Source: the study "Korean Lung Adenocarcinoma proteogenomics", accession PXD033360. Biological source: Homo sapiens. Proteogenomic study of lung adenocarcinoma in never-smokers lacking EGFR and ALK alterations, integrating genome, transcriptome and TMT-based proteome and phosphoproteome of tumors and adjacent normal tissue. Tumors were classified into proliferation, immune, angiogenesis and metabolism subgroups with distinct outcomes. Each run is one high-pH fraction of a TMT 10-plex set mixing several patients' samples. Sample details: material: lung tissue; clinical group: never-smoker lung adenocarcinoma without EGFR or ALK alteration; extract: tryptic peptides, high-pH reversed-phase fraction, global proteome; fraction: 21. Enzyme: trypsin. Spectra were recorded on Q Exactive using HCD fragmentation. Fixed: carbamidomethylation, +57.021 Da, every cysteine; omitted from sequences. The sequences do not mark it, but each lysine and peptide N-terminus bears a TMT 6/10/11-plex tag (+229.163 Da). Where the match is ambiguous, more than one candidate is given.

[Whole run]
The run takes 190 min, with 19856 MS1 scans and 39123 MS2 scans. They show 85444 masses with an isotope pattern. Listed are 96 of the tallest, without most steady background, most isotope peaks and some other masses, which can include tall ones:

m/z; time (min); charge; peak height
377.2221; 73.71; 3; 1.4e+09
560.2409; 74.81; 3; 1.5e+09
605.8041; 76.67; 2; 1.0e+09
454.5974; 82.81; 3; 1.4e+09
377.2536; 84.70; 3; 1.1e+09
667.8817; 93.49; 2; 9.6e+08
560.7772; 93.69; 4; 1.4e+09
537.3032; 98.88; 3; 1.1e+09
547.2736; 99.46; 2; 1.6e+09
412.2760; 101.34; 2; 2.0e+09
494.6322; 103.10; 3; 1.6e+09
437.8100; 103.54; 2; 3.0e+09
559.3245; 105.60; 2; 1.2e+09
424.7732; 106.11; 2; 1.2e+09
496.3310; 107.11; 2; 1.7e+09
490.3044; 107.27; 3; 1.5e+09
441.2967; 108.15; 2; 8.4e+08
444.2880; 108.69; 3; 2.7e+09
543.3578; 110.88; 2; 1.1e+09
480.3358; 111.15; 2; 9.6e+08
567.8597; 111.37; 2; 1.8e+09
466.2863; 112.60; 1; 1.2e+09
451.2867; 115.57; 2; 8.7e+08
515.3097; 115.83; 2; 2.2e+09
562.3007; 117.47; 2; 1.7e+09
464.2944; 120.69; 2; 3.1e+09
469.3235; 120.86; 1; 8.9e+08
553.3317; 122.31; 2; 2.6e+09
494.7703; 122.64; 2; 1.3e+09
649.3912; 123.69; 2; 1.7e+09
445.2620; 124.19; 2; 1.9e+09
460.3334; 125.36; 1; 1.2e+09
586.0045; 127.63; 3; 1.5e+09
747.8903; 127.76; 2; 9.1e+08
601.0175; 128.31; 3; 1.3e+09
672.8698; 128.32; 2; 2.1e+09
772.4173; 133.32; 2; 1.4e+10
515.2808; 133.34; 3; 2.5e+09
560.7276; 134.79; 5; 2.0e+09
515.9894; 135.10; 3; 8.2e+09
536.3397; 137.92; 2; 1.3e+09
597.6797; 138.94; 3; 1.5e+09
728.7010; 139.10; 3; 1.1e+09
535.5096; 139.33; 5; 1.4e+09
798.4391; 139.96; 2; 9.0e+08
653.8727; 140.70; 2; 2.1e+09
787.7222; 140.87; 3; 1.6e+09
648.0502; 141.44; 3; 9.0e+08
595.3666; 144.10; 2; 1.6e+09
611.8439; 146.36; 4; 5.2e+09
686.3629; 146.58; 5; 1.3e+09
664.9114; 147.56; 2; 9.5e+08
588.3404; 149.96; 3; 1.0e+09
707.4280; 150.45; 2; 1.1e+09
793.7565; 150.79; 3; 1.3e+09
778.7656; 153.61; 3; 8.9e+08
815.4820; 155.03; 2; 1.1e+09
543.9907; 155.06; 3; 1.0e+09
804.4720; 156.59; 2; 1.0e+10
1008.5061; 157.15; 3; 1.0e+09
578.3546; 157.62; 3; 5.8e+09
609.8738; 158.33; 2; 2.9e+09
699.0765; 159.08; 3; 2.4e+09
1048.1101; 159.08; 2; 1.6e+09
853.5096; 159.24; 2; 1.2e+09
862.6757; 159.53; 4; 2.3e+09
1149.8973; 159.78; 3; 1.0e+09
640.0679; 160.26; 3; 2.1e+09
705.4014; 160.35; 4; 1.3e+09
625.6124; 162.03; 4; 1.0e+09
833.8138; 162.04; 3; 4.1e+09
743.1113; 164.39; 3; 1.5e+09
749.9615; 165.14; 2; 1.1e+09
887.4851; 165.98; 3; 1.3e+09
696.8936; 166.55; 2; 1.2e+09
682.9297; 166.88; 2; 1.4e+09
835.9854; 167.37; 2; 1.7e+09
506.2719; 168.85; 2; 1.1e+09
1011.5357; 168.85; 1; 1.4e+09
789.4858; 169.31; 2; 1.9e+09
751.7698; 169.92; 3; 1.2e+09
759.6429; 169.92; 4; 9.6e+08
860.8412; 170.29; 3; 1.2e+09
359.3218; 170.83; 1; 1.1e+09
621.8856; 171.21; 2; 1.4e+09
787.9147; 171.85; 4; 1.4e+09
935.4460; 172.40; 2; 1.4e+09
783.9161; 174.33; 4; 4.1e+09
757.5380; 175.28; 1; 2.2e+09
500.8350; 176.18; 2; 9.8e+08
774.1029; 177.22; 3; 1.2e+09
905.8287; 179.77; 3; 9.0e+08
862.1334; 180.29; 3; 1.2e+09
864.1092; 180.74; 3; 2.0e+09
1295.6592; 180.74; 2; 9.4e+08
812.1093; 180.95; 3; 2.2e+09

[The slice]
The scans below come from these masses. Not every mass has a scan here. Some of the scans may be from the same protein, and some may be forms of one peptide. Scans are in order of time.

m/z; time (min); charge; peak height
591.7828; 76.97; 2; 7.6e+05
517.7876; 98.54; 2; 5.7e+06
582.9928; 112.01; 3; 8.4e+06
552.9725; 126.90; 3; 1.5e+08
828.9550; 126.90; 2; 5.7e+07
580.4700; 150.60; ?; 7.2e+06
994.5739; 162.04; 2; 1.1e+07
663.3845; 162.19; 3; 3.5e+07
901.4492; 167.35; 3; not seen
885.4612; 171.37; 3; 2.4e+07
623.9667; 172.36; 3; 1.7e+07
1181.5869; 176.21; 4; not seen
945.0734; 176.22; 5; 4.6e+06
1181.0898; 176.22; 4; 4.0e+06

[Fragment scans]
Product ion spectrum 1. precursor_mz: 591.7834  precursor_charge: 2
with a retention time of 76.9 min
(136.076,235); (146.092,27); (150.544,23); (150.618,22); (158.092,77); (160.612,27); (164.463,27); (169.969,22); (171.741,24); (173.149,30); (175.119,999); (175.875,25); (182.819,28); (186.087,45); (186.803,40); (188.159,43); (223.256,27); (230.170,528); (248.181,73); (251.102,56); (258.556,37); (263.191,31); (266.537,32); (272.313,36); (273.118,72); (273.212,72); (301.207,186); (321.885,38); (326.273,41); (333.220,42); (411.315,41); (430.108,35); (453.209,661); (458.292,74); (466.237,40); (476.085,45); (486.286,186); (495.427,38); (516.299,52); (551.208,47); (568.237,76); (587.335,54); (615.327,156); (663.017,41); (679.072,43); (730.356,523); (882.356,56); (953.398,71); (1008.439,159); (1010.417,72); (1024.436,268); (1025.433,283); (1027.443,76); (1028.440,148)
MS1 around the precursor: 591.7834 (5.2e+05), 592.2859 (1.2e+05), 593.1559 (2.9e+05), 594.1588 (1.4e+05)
Ranking:
  AGQEDYDR - 95%
From: Cell division control protein 42 homolog (CDC42, P60953) (or a close relative)
Fragment annotation:
ion	m/z
y1	175.119
y3	453.209
y4	568.237
y7	882.356
b1	301.207
b3	486.286
b4	615.327
b5	730.356
b7	1008.439
y1-NH3	158.092
y2-NH3	273.118
y4-NH3	551.208
a1	273.212
a3	458.292
a4	587.335
internal GQ	186.087
immonium Y	136.076
whole tag	230.170

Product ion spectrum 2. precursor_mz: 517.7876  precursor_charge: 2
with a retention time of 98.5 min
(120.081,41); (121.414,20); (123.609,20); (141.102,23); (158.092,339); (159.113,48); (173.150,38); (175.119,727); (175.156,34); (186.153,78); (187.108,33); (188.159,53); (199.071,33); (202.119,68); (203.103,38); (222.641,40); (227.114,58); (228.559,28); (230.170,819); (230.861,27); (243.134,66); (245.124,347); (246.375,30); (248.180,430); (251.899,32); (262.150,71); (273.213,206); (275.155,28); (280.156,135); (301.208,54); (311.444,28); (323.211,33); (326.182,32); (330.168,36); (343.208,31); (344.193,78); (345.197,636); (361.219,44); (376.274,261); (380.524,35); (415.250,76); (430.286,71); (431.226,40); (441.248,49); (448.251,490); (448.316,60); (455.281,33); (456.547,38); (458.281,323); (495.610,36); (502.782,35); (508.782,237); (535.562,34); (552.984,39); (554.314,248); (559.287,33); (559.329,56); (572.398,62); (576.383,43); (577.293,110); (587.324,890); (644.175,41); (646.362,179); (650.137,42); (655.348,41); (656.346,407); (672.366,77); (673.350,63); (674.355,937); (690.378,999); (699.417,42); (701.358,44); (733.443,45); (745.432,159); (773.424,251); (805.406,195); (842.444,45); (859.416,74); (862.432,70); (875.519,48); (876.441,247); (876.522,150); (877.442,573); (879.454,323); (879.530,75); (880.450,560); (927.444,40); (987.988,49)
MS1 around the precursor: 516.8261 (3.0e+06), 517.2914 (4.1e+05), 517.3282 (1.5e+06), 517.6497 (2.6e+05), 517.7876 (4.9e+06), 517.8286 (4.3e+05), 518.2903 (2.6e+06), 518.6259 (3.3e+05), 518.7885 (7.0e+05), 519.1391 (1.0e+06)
Ranking:
  DLESVSR - 99%
From: Rab GTPase-binding effector protein 2 (RABEP2, Q9H5N1)
Fragment annotation:
ion	m/z
y1	175.119
y2	262.150
y3	361.219
y4	448.251
y5	577.293
y6	690.378
b1	345.197
b2	458.281
b3	587.324
b4	674.355
b5	773.424
y1-NH3	158.092
y2-NH3	245.124
y3-H2O	343.208
y3-NH3	344.193
y4-NH3	431.226
y5-H2O	559.287
y6-H2O	672.366
y6-NH3	673.350
b4-H2O	656.346
b6-H2O	842.444
a2	430.286
a3	559.329
a4	646.362
a5	745.432
parent-H2O++	508.782
internal SV-CO	159.113
internal SV	187.108
internal LE	243.134
internal LES	330.168
whole tag	230.170

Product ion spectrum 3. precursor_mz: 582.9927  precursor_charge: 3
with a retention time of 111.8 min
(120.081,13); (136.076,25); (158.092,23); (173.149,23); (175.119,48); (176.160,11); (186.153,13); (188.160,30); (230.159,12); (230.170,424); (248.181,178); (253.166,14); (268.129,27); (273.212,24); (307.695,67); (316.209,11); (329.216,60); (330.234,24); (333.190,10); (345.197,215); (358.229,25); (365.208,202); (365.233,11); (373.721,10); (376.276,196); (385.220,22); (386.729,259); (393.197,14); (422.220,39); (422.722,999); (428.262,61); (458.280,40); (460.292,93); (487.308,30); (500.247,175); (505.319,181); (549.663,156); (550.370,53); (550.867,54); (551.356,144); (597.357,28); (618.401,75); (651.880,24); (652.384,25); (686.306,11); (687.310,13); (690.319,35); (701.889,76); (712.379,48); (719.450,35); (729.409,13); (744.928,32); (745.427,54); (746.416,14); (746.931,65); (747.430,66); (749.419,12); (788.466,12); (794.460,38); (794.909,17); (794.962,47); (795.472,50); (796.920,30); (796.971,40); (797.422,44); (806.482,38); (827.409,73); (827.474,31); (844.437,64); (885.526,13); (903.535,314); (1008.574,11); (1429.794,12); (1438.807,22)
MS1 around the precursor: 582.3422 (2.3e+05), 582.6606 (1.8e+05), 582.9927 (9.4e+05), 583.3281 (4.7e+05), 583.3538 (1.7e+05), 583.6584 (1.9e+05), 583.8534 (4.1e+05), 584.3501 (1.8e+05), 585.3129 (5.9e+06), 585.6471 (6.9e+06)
Ranking:
  DLRDDPSTIEK - 99%
From: Cell division control protein 42 homolog (CDC42, P60953)
Fragment annotation:
ion	m/z
y1	376.276
y2	505.319
y2++	253.166
y3	618.401
y4	719.450
y5	806.482
y6	903.535
y10++	701.889
b1	345.197
b2	458.280
b3++	307.695
b4	729.409
b4++	365.208
b5	844.437
b5++	422.722
y2-H2O	487.308
y5-H2O	788.466
y6-H2O	885.526
b3-NH3	597.357
b4-NH3	712.379
b5-NH3	827.409
internal LRD	385.220
internal LRDD	500.247
whole tag	230.170

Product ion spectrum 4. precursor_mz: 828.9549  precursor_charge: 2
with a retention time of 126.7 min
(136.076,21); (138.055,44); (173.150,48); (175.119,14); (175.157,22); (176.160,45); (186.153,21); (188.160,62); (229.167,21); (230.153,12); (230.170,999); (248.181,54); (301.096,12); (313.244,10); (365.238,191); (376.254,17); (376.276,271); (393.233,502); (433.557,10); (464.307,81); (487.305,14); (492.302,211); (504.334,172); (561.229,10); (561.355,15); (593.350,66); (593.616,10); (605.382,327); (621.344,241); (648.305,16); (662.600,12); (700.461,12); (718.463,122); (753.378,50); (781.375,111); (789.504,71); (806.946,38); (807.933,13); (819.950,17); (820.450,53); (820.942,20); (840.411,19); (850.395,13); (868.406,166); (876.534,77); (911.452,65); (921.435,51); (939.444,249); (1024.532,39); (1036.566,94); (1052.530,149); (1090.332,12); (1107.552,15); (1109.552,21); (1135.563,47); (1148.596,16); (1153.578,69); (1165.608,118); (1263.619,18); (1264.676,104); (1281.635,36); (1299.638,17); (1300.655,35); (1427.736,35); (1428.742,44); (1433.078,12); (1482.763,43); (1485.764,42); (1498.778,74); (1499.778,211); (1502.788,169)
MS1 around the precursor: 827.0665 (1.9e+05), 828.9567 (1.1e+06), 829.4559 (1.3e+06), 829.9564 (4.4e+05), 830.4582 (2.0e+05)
Ranking:
  YVECSALTQK - 99%
From: Cell division control protein 42 homolog (CDC42, P60953) (or a close relative)
Fragment annotation:
ion	m/z
y1	376.276
y2	504.334
y3	605.382
y4	718.463
y5	789.504
y6	876.534
y7	1036.566
y8	1165.608
y9	1264.676
b1	393.233
b2	492.302
b3	621.344
b4	781.375
b5	868.406
b6	939.444
b7	1052.530
b8	1153.578
b9	1281.635
y2-NH3	487.305
y4-H2O	700.461
b5-H2O	850.395
b6-H2O	921.435
b8-H2O	1135.563
b9-H2O	1263.619
a1	365.238
a2	464.307
a3	593.350
a4	753.378
a5	840.411
a6	911.452
a7	1024.532
parent-H2O++	819.950
immonium Y	136.076
whole tag	230.170

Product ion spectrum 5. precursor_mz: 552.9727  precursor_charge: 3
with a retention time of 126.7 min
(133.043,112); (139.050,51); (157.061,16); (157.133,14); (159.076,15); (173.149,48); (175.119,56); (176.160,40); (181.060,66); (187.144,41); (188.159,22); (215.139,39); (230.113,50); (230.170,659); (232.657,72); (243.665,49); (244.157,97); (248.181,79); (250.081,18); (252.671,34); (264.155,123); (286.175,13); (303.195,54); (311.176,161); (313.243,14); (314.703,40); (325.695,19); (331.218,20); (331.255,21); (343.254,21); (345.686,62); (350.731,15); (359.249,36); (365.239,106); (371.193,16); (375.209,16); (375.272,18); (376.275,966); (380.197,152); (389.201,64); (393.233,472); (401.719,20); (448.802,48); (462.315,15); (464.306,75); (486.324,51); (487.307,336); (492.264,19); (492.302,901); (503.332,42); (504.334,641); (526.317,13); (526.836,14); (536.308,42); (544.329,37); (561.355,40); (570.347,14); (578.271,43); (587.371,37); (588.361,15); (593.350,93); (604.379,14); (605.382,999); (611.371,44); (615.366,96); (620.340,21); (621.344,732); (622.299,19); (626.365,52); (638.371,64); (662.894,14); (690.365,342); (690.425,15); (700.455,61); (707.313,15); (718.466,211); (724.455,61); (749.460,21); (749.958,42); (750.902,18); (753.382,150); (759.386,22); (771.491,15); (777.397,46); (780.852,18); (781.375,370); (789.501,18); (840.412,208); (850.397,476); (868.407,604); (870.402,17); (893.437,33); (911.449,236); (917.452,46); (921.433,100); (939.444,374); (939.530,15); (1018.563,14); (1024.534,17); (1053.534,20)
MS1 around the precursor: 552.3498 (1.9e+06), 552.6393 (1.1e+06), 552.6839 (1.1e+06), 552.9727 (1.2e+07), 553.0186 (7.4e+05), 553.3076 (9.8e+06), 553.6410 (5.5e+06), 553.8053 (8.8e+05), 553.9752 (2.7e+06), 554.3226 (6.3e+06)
The same neutral mass as scan 4, at another charge and at about the same time. Shared peaks include that scan's b4, b5, b6, y1, y2, y3, y4 and y5.
Ranking:
  YVECSALTQK - 99%
From: Cell division control protein 42 homolog (CDC42, P60953) (or a close relative)
Fragment annotation:
ion	m/z
y1	376.275
y2	504.334
y2++	252.671
y3	605.382
y3++	303.195
y4	718.466
y5	789.501
b1	393.233
b2	492.302
b3	621.344
b4	781.375
b5	868.407
b6	939.444
y1-NH3	359.249
y2-H2O	486.324
y2-NH3	487.307
y2-NH3++	244.157
y3-H2O	587.371
y3-NH3	588.361
y4-H2O	700.455
y4-H2O++	350.731
y5-H2O	771.491
y7-H2O	1018.563
b5-H2O	850.397
b6-H2O	921.433
a1	365.239
a2	464.306
a3	593.350
a4	753.382
a5	840.412
a6	911.449
internal SA	159.076
internal LT-CO	187.144
internal LT	215.139
internal TQ	230.113
internal ALT	286.175
immonium C(cam)	133.043
whole tag	230.170

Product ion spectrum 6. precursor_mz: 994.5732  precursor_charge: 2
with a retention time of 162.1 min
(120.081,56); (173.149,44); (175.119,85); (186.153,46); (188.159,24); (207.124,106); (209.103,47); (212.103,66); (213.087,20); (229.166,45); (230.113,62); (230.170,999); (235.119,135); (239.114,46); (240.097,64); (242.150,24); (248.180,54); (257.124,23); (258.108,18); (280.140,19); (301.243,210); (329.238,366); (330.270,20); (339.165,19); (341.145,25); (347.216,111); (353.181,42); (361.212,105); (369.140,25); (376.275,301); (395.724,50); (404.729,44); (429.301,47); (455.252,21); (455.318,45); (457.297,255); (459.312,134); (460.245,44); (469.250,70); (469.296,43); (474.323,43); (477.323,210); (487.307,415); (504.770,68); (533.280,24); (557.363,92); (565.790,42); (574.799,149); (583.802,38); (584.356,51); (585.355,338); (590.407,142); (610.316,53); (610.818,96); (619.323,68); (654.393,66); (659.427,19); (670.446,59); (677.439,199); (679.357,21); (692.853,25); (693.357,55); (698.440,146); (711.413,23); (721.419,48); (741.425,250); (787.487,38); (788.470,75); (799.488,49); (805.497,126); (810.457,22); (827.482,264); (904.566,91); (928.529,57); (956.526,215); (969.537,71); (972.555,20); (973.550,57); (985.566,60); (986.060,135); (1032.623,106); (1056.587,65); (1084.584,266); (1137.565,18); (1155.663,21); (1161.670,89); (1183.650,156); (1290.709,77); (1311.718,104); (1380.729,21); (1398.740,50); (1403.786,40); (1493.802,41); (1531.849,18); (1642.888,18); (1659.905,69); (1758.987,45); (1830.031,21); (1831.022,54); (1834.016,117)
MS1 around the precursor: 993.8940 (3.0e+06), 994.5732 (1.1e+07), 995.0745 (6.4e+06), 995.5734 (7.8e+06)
Ranking:
  VQQLEEQVQSLTK - 99%
From: EMILIN-1 (EMILIN1, Q9Y6C2)
Fragment annotation:
ion	m/z
y1	376.275
y2	477.323
y3	590.407
y4	677.439
y5	805.497
y6	904.566
y7	1032.623
y8	1161.670
y9	1290.709
y10	1403.786
y11	1531.849
y12	1659.905
b1	329.238
b2	457.297
b3	585.355
b4	698.440
b5	827.482
b6	956.526
b7	1084.584
b8	1183.650
b9	1311.718
b10	1398.740
y2-H2O	459.312
y4-H2O	659.427
y5-H2O	787.487
y5-NH3	788.470
y12-NH3	1642.888
b5-NH3	810.457
b10-H2O	1380.729
b11-H2O	1493.802
a1	301.243
a2	429.301
a3	557.363
a4	670.446
a5	799.488
a6	928.529
a7	1056.587
a8	1155.663
parent-H2O++	985.566
parent-NH3++	986.060
internal EQ-CO	230.113
internal EQ-H2O	240.097
internal QL	242.150
internal QQ	257.124
internal EQ	258.108
whole tag	230.170

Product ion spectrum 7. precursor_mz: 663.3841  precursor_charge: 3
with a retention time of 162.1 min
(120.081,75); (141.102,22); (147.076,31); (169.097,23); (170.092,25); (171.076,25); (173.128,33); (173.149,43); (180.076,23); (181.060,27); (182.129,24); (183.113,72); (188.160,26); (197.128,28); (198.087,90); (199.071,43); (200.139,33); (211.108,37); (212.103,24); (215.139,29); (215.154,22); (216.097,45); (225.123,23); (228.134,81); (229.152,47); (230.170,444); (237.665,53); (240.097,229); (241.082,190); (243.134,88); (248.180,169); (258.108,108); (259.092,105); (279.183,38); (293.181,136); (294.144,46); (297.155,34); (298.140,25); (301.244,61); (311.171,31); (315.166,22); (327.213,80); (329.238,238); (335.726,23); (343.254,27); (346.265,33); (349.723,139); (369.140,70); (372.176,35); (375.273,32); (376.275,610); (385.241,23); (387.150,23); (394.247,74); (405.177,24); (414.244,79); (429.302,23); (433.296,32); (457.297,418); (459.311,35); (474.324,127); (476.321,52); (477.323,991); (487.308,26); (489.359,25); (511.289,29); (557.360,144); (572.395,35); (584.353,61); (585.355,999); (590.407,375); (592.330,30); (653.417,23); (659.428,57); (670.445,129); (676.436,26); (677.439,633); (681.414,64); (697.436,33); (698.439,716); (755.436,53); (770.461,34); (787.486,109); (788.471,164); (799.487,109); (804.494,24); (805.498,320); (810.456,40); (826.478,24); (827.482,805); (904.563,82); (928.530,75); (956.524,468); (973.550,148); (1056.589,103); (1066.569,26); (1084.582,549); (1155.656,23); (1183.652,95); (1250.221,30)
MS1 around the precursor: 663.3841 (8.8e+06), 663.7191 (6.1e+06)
Same neutral mass as scan 6, at another charge and at about the same time. Recurring here: scan 6's b7, b8, y1, y2, y3, y4, y5 and y6.
Ranking:
  VQQLEEQVQSLTK - 99%
From: EMILIN-1 (EMILIN1, Q9Y6C2)
Fragment annotation:
ion	m/z
y1	376.275
y2	477.323
y3	590.407
y4	677.439
y5	805.498
y6	904.563
y11+++	511.289
b1	329.238
b2	457.297
b3	585.355
b4	698.439
b5	827.482
b6	956.524
b7	1084.582
b8	1183.652
y2-H2O	459.311
y3-H2O	572.395
y4-H2O	659.428
y5-H2O	787.486
y5-NH3	788.471
y5-H2O++	394.247
b4-NH3	681.414
b5-NH3	810.456
b7-H2O	1066.569
a1	301.244
a2	429.302
a3	557.360
a4	670.445
a5	799.487
a6	928.530
a7	1056.589
a8	1155.656
internal LT-H2O	197.128
internal QS-H2O	198.087
internal QV-CO	200.139
internal LT	215.139
internal QS	216.097
internal LE-H2O	225.123
internal QV	228.134
internal EQ-H2O	240.097
internal EE-H2O	241.082
internal LE	243.134
internal EQ	258.108
internal EE	259.092
internal VQS-H2O	297.155
internal VQS	315.166
internal EEQ-H2O	369.140
internal LEE	372.176
internal EEQ	387.150
whole tag	230.170

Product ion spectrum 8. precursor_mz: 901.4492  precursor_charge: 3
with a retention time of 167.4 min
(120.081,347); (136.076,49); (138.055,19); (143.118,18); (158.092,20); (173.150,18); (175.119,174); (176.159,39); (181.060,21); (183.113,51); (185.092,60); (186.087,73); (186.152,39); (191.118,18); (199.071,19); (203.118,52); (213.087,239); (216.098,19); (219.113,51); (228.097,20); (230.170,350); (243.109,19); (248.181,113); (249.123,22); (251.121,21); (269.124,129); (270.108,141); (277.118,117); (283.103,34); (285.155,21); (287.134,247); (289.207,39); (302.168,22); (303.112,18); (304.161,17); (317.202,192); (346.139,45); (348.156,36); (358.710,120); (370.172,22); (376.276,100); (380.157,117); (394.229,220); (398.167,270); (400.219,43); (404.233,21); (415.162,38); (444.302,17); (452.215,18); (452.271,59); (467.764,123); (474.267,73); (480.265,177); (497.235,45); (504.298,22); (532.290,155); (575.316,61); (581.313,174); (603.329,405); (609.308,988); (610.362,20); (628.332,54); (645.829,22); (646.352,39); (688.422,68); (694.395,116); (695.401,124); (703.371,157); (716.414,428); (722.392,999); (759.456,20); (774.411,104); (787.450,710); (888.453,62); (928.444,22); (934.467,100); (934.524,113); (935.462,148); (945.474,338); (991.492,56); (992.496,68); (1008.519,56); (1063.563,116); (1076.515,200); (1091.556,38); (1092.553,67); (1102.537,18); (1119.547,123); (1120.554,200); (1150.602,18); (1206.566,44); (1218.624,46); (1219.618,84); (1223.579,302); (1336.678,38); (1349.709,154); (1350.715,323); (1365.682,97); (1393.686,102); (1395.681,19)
Ranking:
  SSQALAFESSAGIFMGNAGATGLER with an M+1 precursor - 99%
From: Collagen alpha-1(XV) chain (COL15A1, P39059)
Fragment annotation:
ion	m/z
y1	175.119
y2	304.161
y4	474.267
y5	575.316
y6	646.352
y7	703.371
y8	774.411
y9	888.453
y10	945.474
y11	1076.515
y12	1223.579
y13	1336.678
y14	1393.686
b1	317.202
b2	404.233
b3	532.290
b4	603.329
b5	716.414
b6	787.450
b7	934.524
b8	1063.563
b9	1150.602
b12	1365.682
y1-NH3	158.092
y2-NH3	287.134
y3-NH3	400.219
y10-NH3	928.444
y12-NH3	1206.566
b10-H2O	1219.618
a1	289.207
a3	504.298
a5	688.422
a6	759.456
internal NA	186.087
internal AF-CO	191.118
internal SQ	216.098
internal AF	219.113
internal GNA	243.109
internal FE-CO	249.123
internal FE	277.118
internal MGN	303.112
internal AFE	348.156
immonium F	120.081
whole tag	230.170

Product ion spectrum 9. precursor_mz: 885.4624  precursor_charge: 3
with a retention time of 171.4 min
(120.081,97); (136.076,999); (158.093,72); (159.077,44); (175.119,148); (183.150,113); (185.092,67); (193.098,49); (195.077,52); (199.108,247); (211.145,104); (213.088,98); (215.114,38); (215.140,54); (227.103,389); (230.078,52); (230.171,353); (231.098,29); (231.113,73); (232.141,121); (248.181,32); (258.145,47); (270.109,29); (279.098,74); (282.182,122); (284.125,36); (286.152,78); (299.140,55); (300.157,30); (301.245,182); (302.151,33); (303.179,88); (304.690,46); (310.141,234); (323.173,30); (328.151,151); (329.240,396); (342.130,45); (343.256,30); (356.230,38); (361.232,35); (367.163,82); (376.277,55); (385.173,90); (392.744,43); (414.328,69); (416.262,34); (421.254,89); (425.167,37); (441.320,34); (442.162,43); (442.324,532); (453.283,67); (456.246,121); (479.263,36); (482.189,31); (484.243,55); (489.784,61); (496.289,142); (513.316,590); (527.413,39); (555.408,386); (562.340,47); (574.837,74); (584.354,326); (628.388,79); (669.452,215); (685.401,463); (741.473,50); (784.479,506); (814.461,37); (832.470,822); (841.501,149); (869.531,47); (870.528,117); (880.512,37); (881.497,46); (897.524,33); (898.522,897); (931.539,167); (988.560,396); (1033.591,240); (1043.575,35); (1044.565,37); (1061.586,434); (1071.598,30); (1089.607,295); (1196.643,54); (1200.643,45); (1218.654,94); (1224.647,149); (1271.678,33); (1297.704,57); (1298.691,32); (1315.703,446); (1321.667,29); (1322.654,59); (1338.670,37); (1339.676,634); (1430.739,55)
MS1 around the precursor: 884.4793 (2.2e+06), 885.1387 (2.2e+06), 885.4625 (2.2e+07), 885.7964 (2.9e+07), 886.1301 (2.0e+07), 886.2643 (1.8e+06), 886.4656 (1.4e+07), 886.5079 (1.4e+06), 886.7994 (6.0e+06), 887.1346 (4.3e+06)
Ranking:
  VLLNDGGYYDPETGVFTAPLAGR - 99%
From: EMILIN-1 (EMILIN1, Q9Y6C2)
Fragment annotation:
ion	m/z
y1	175.119
y2	232.141
y3	303.179
y4	416.262
y5	513.316
y6	584.354
y7	685.401
y8	832.470
y9	931.539
y10	988.560
y11	1089.607
y12	1218.654
y13	1315.703
y14	1430.739
b1	329.240
b2	442.324
b3	555.408
b4	669.452
b5	784.479
b6	841.501
b7	898.522
b8	1061.586
b9	1224.647
b10	1339.676
y1-NH3	158.093
y2-NH3	215.114
y3-NH3	286.152
y5-NH3	496.289
y8-H2O	814.461
y11-H2O	1071.598
y12-H2O	1200.643
y13-H2O	1297.704
b7-H2O	880.512
b7-NH3	881.497
b8-H2O	1043.575
b8-NH3	1044.565
b10-H2O	1321.667
b10-NH3	1322.654
a1	301.245
a2	414.328
a3	527.413
a7	870.528
a8	1033.591
internal TG	159.077
internal PL-CO	183.150
internal DP-CO	185.092
internal PE-CO	199.108
internal PL	211.145
internal DP	213.088
internal PE	227.103
internal ND	230.078
internal ET	231.098
internal TGV	258.145
internal YD	279.098
internal APL	282.182
internal PET-H2O	310.141
internal PET	328.151
internal DPE	342.130
internal PETG	385.173
internal YYD	442.162
internal LLND	456.246
internal PETGV	484.243
immonium F	120.081
immonium Y	136.076
whole tag	230.171

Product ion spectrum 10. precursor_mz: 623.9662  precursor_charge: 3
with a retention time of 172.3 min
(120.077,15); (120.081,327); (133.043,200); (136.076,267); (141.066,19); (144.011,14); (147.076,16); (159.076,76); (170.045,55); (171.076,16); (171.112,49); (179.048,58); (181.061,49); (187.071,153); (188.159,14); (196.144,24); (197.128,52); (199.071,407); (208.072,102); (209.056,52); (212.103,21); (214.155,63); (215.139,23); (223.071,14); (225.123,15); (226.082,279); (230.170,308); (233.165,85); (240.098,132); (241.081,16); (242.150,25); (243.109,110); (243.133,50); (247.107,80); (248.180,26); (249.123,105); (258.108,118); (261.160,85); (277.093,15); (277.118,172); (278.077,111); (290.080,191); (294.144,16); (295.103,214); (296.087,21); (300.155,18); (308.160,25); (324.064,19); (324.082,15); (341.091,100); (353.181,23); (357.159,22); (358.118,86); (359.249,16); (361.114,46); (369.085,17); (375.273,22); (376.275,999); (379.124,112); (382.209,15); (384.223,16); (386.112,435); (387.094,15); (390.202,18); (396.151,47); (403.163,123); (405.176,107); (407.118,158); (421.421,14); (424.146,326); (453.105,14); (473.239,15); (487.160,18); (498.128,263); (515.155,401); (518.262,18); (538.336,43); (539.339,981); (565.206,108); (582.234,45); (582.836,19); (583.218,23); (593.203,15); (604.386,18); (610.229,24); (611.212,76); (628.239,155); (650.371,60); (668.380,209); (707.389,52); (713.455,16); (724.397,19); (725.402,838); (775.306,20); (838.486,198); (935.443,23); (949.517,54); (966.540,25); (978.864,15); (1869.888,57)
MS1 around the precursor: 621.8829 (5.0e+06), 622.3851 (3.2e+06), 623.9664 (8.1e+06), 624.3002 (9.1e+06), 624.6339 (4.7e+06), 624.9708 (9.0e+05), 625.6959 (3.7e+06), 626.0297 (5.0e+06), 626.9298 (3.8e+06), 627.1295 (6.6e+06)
Ranking: none found

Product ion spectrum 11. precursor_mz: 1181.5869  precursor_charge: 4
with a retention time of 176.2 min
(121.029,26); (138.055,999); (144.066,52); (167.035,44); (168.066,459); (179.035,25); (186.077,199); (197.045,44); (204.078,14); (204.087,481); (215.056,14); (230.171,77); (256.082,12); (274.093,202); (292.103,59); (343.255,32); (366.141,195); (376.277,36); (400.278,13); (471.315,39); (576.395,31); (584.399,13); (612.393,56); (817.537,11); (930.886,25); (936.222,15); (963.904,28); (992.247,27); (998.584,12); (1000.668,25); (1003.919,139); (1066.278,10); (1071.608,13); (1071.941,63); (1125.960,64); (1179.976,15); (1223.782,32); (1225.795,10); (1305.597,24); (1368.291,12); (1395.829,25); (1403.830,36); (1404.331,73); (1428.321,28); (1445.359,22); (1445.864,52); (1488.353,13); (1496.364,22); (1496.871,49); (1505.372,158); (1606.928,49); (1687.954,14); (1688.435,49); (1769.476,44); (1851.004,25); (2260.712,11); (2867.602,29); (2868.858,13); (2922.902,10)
Ranking:
  LGALNSSLQLLEDRLHQLSLK, glycosylated (about 1915 Da of glycan, composition uncertain), taking the precursor as the M+2 isotope peak - 90%
From: EMILIN-1 (EMILIN1, Q9Y6C2)
Fragment annotation:
ion	m/z
y1	376.277
y3	576.395
y5	817.537
y8	1223.782
y8++	612.393
b1	343.255
b2	400.278
b3	471.315
b4	584.399
HexNAc fragment	138.055
HexNAc fragment	144.066
HexNAc-2H2O	168.066
HexNAc-H2O	186.077
HexNAc	204.087
HexHexNAc	366.141
Y0+++	936.222
Y1+++	1003.919
Y2+++	1071.608
Y0++	1403.830
Y1++	1505.372
Y2++	1606.928
Y3++	1687.954
whole tag	230.171
Y0++ 13C	1404.331

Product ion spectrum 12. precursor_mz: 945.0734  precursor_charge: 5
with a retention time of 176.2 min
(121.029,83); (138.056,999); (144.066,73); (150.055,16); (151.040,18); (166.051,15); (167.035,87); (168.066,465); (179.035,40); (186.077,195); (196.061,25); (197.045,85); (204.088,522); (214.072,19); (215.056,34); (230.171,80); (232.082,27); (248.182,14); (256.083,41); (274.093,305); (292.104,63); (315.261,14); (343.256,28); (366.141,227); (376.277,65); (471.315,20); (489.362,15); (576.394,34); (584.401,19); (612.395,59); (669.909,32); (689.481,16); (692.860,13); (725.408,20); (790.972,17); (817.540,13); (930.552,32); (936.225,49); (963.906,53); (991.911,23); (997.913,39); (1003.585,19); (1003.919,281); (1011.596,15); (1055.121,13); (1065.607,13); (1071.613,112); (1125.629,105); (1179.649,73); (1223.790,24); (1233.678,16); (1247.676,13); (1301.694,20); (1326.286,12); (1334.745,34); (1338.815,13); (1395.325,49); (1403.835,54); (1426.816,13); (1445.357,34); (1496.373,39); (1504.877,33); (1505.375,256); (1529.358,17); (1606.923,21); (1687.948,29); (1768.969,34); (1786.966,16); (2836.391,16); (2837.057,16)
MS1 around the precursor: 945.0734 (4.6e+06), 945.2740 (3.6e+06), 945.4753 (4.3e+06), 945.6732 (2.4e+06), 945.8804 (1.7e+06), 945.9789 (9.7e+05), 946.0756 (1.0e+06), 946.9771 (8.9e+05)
Ranking:
  LGALN(HexNAc4Hex5NeuAc1)SSLQLLEDRLHQLSLK with an M+1 precursor - 90%
From: EMILIN-1 (EMILIN1, Q9Y6C2)
Fragment annotation:
ion	m/z
y1	376.277
y2	489.362
y3	576.394
y4	689.481
y5	817.540
y8	1223.790
y8++	612.395
y9	1338.815
y9++	669.909
y11++	790.972
y15++	1011.596
y16++	1055.121
b1	343.256
b3	471.315
b4	584.401
a1	315.261
HexNAc fragment	138.056
HexNAc fragment	144.066
HexNAc-2H2O	168.066
HexNAc-H2O	186.077
HexNAc	204.088
NeuAc-H2O	274.093
NeuAc	292.104
HexHexNAc	366.141
Y0+++	936.225
Y1+++	1003.919
Y2+++	1071.613
Y3+++	1125.629
Y4+++	1179.649
Y5+++	1233.678
Y0++	1403.835
Y1++	1505.375
Y2++	1606.923
Y3++	1687.948
Y4++	1768.969
whole tag	230.171

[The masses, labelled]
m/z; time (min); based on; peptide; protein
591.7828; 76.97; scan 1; AGQEDYDR; CDC42 (or a close relative)
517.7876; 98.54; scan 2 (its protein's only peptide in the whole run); DLESVSR; RABEP2 (rests on one peptide)
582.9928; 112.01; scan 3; DLRDDPSTIEK; CDC42
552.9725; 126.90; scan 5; YVECSALTQK; CDC42 (or a close relative)
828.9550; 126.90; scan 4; YVECSALTQK; CDC42 (or a close relative)
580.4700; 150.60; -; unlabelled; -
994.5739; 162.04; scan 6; VQQLEEQVQSLTK; EMILIN1
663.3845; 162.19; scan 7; VQQLEEQVQSLTK; EMILIN1
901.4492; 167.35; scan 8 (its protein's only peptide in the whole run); SSQALAFESSAGIFMGNAGATGLER with an M+1 precursor; COL15A1 (rests on one peptide)
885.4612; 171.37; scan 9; VLLNDGGYYDPETGVFTAPLAGR; EMILIN1
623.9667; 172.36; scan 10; unlabelled; -
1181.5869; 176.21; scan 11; LGALNSSLQLLEDRLHQLSLK, glycosylated (about 1915 Da of glycan, composition uncertain), taking the precursor as the M+2 isotope peak; EMILIN1
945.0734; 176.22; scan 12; LGALN(HexNAc4Hex5NeuAc1)SSLQLLEDRLHQLSLK with an M+1 precursor; EMILIN1
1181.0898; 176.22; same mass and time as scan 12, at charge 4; LGALN(HexNAc4Hex5NeuAc1)SSLQLLEDRLHQLSLK with an M+1 precursor; EMILIN1

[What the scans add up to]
- Scans 1, 3, 4 and 5: 3 peptides of Cell division control protein 42 homolog (CDC42, P60953). These scans cover residues 59-66, 118-128 and 154-163 of its 191 residues. 2 of the peptides could also come from a close relative.
- Scans 6, 7, 9, 11 and 12: 3 peptides of EMILIN-1 (EMILIN1, Q9Y6C2). These scans cover residues 178-190, 790-810 and 892-914 of its 1016 residues.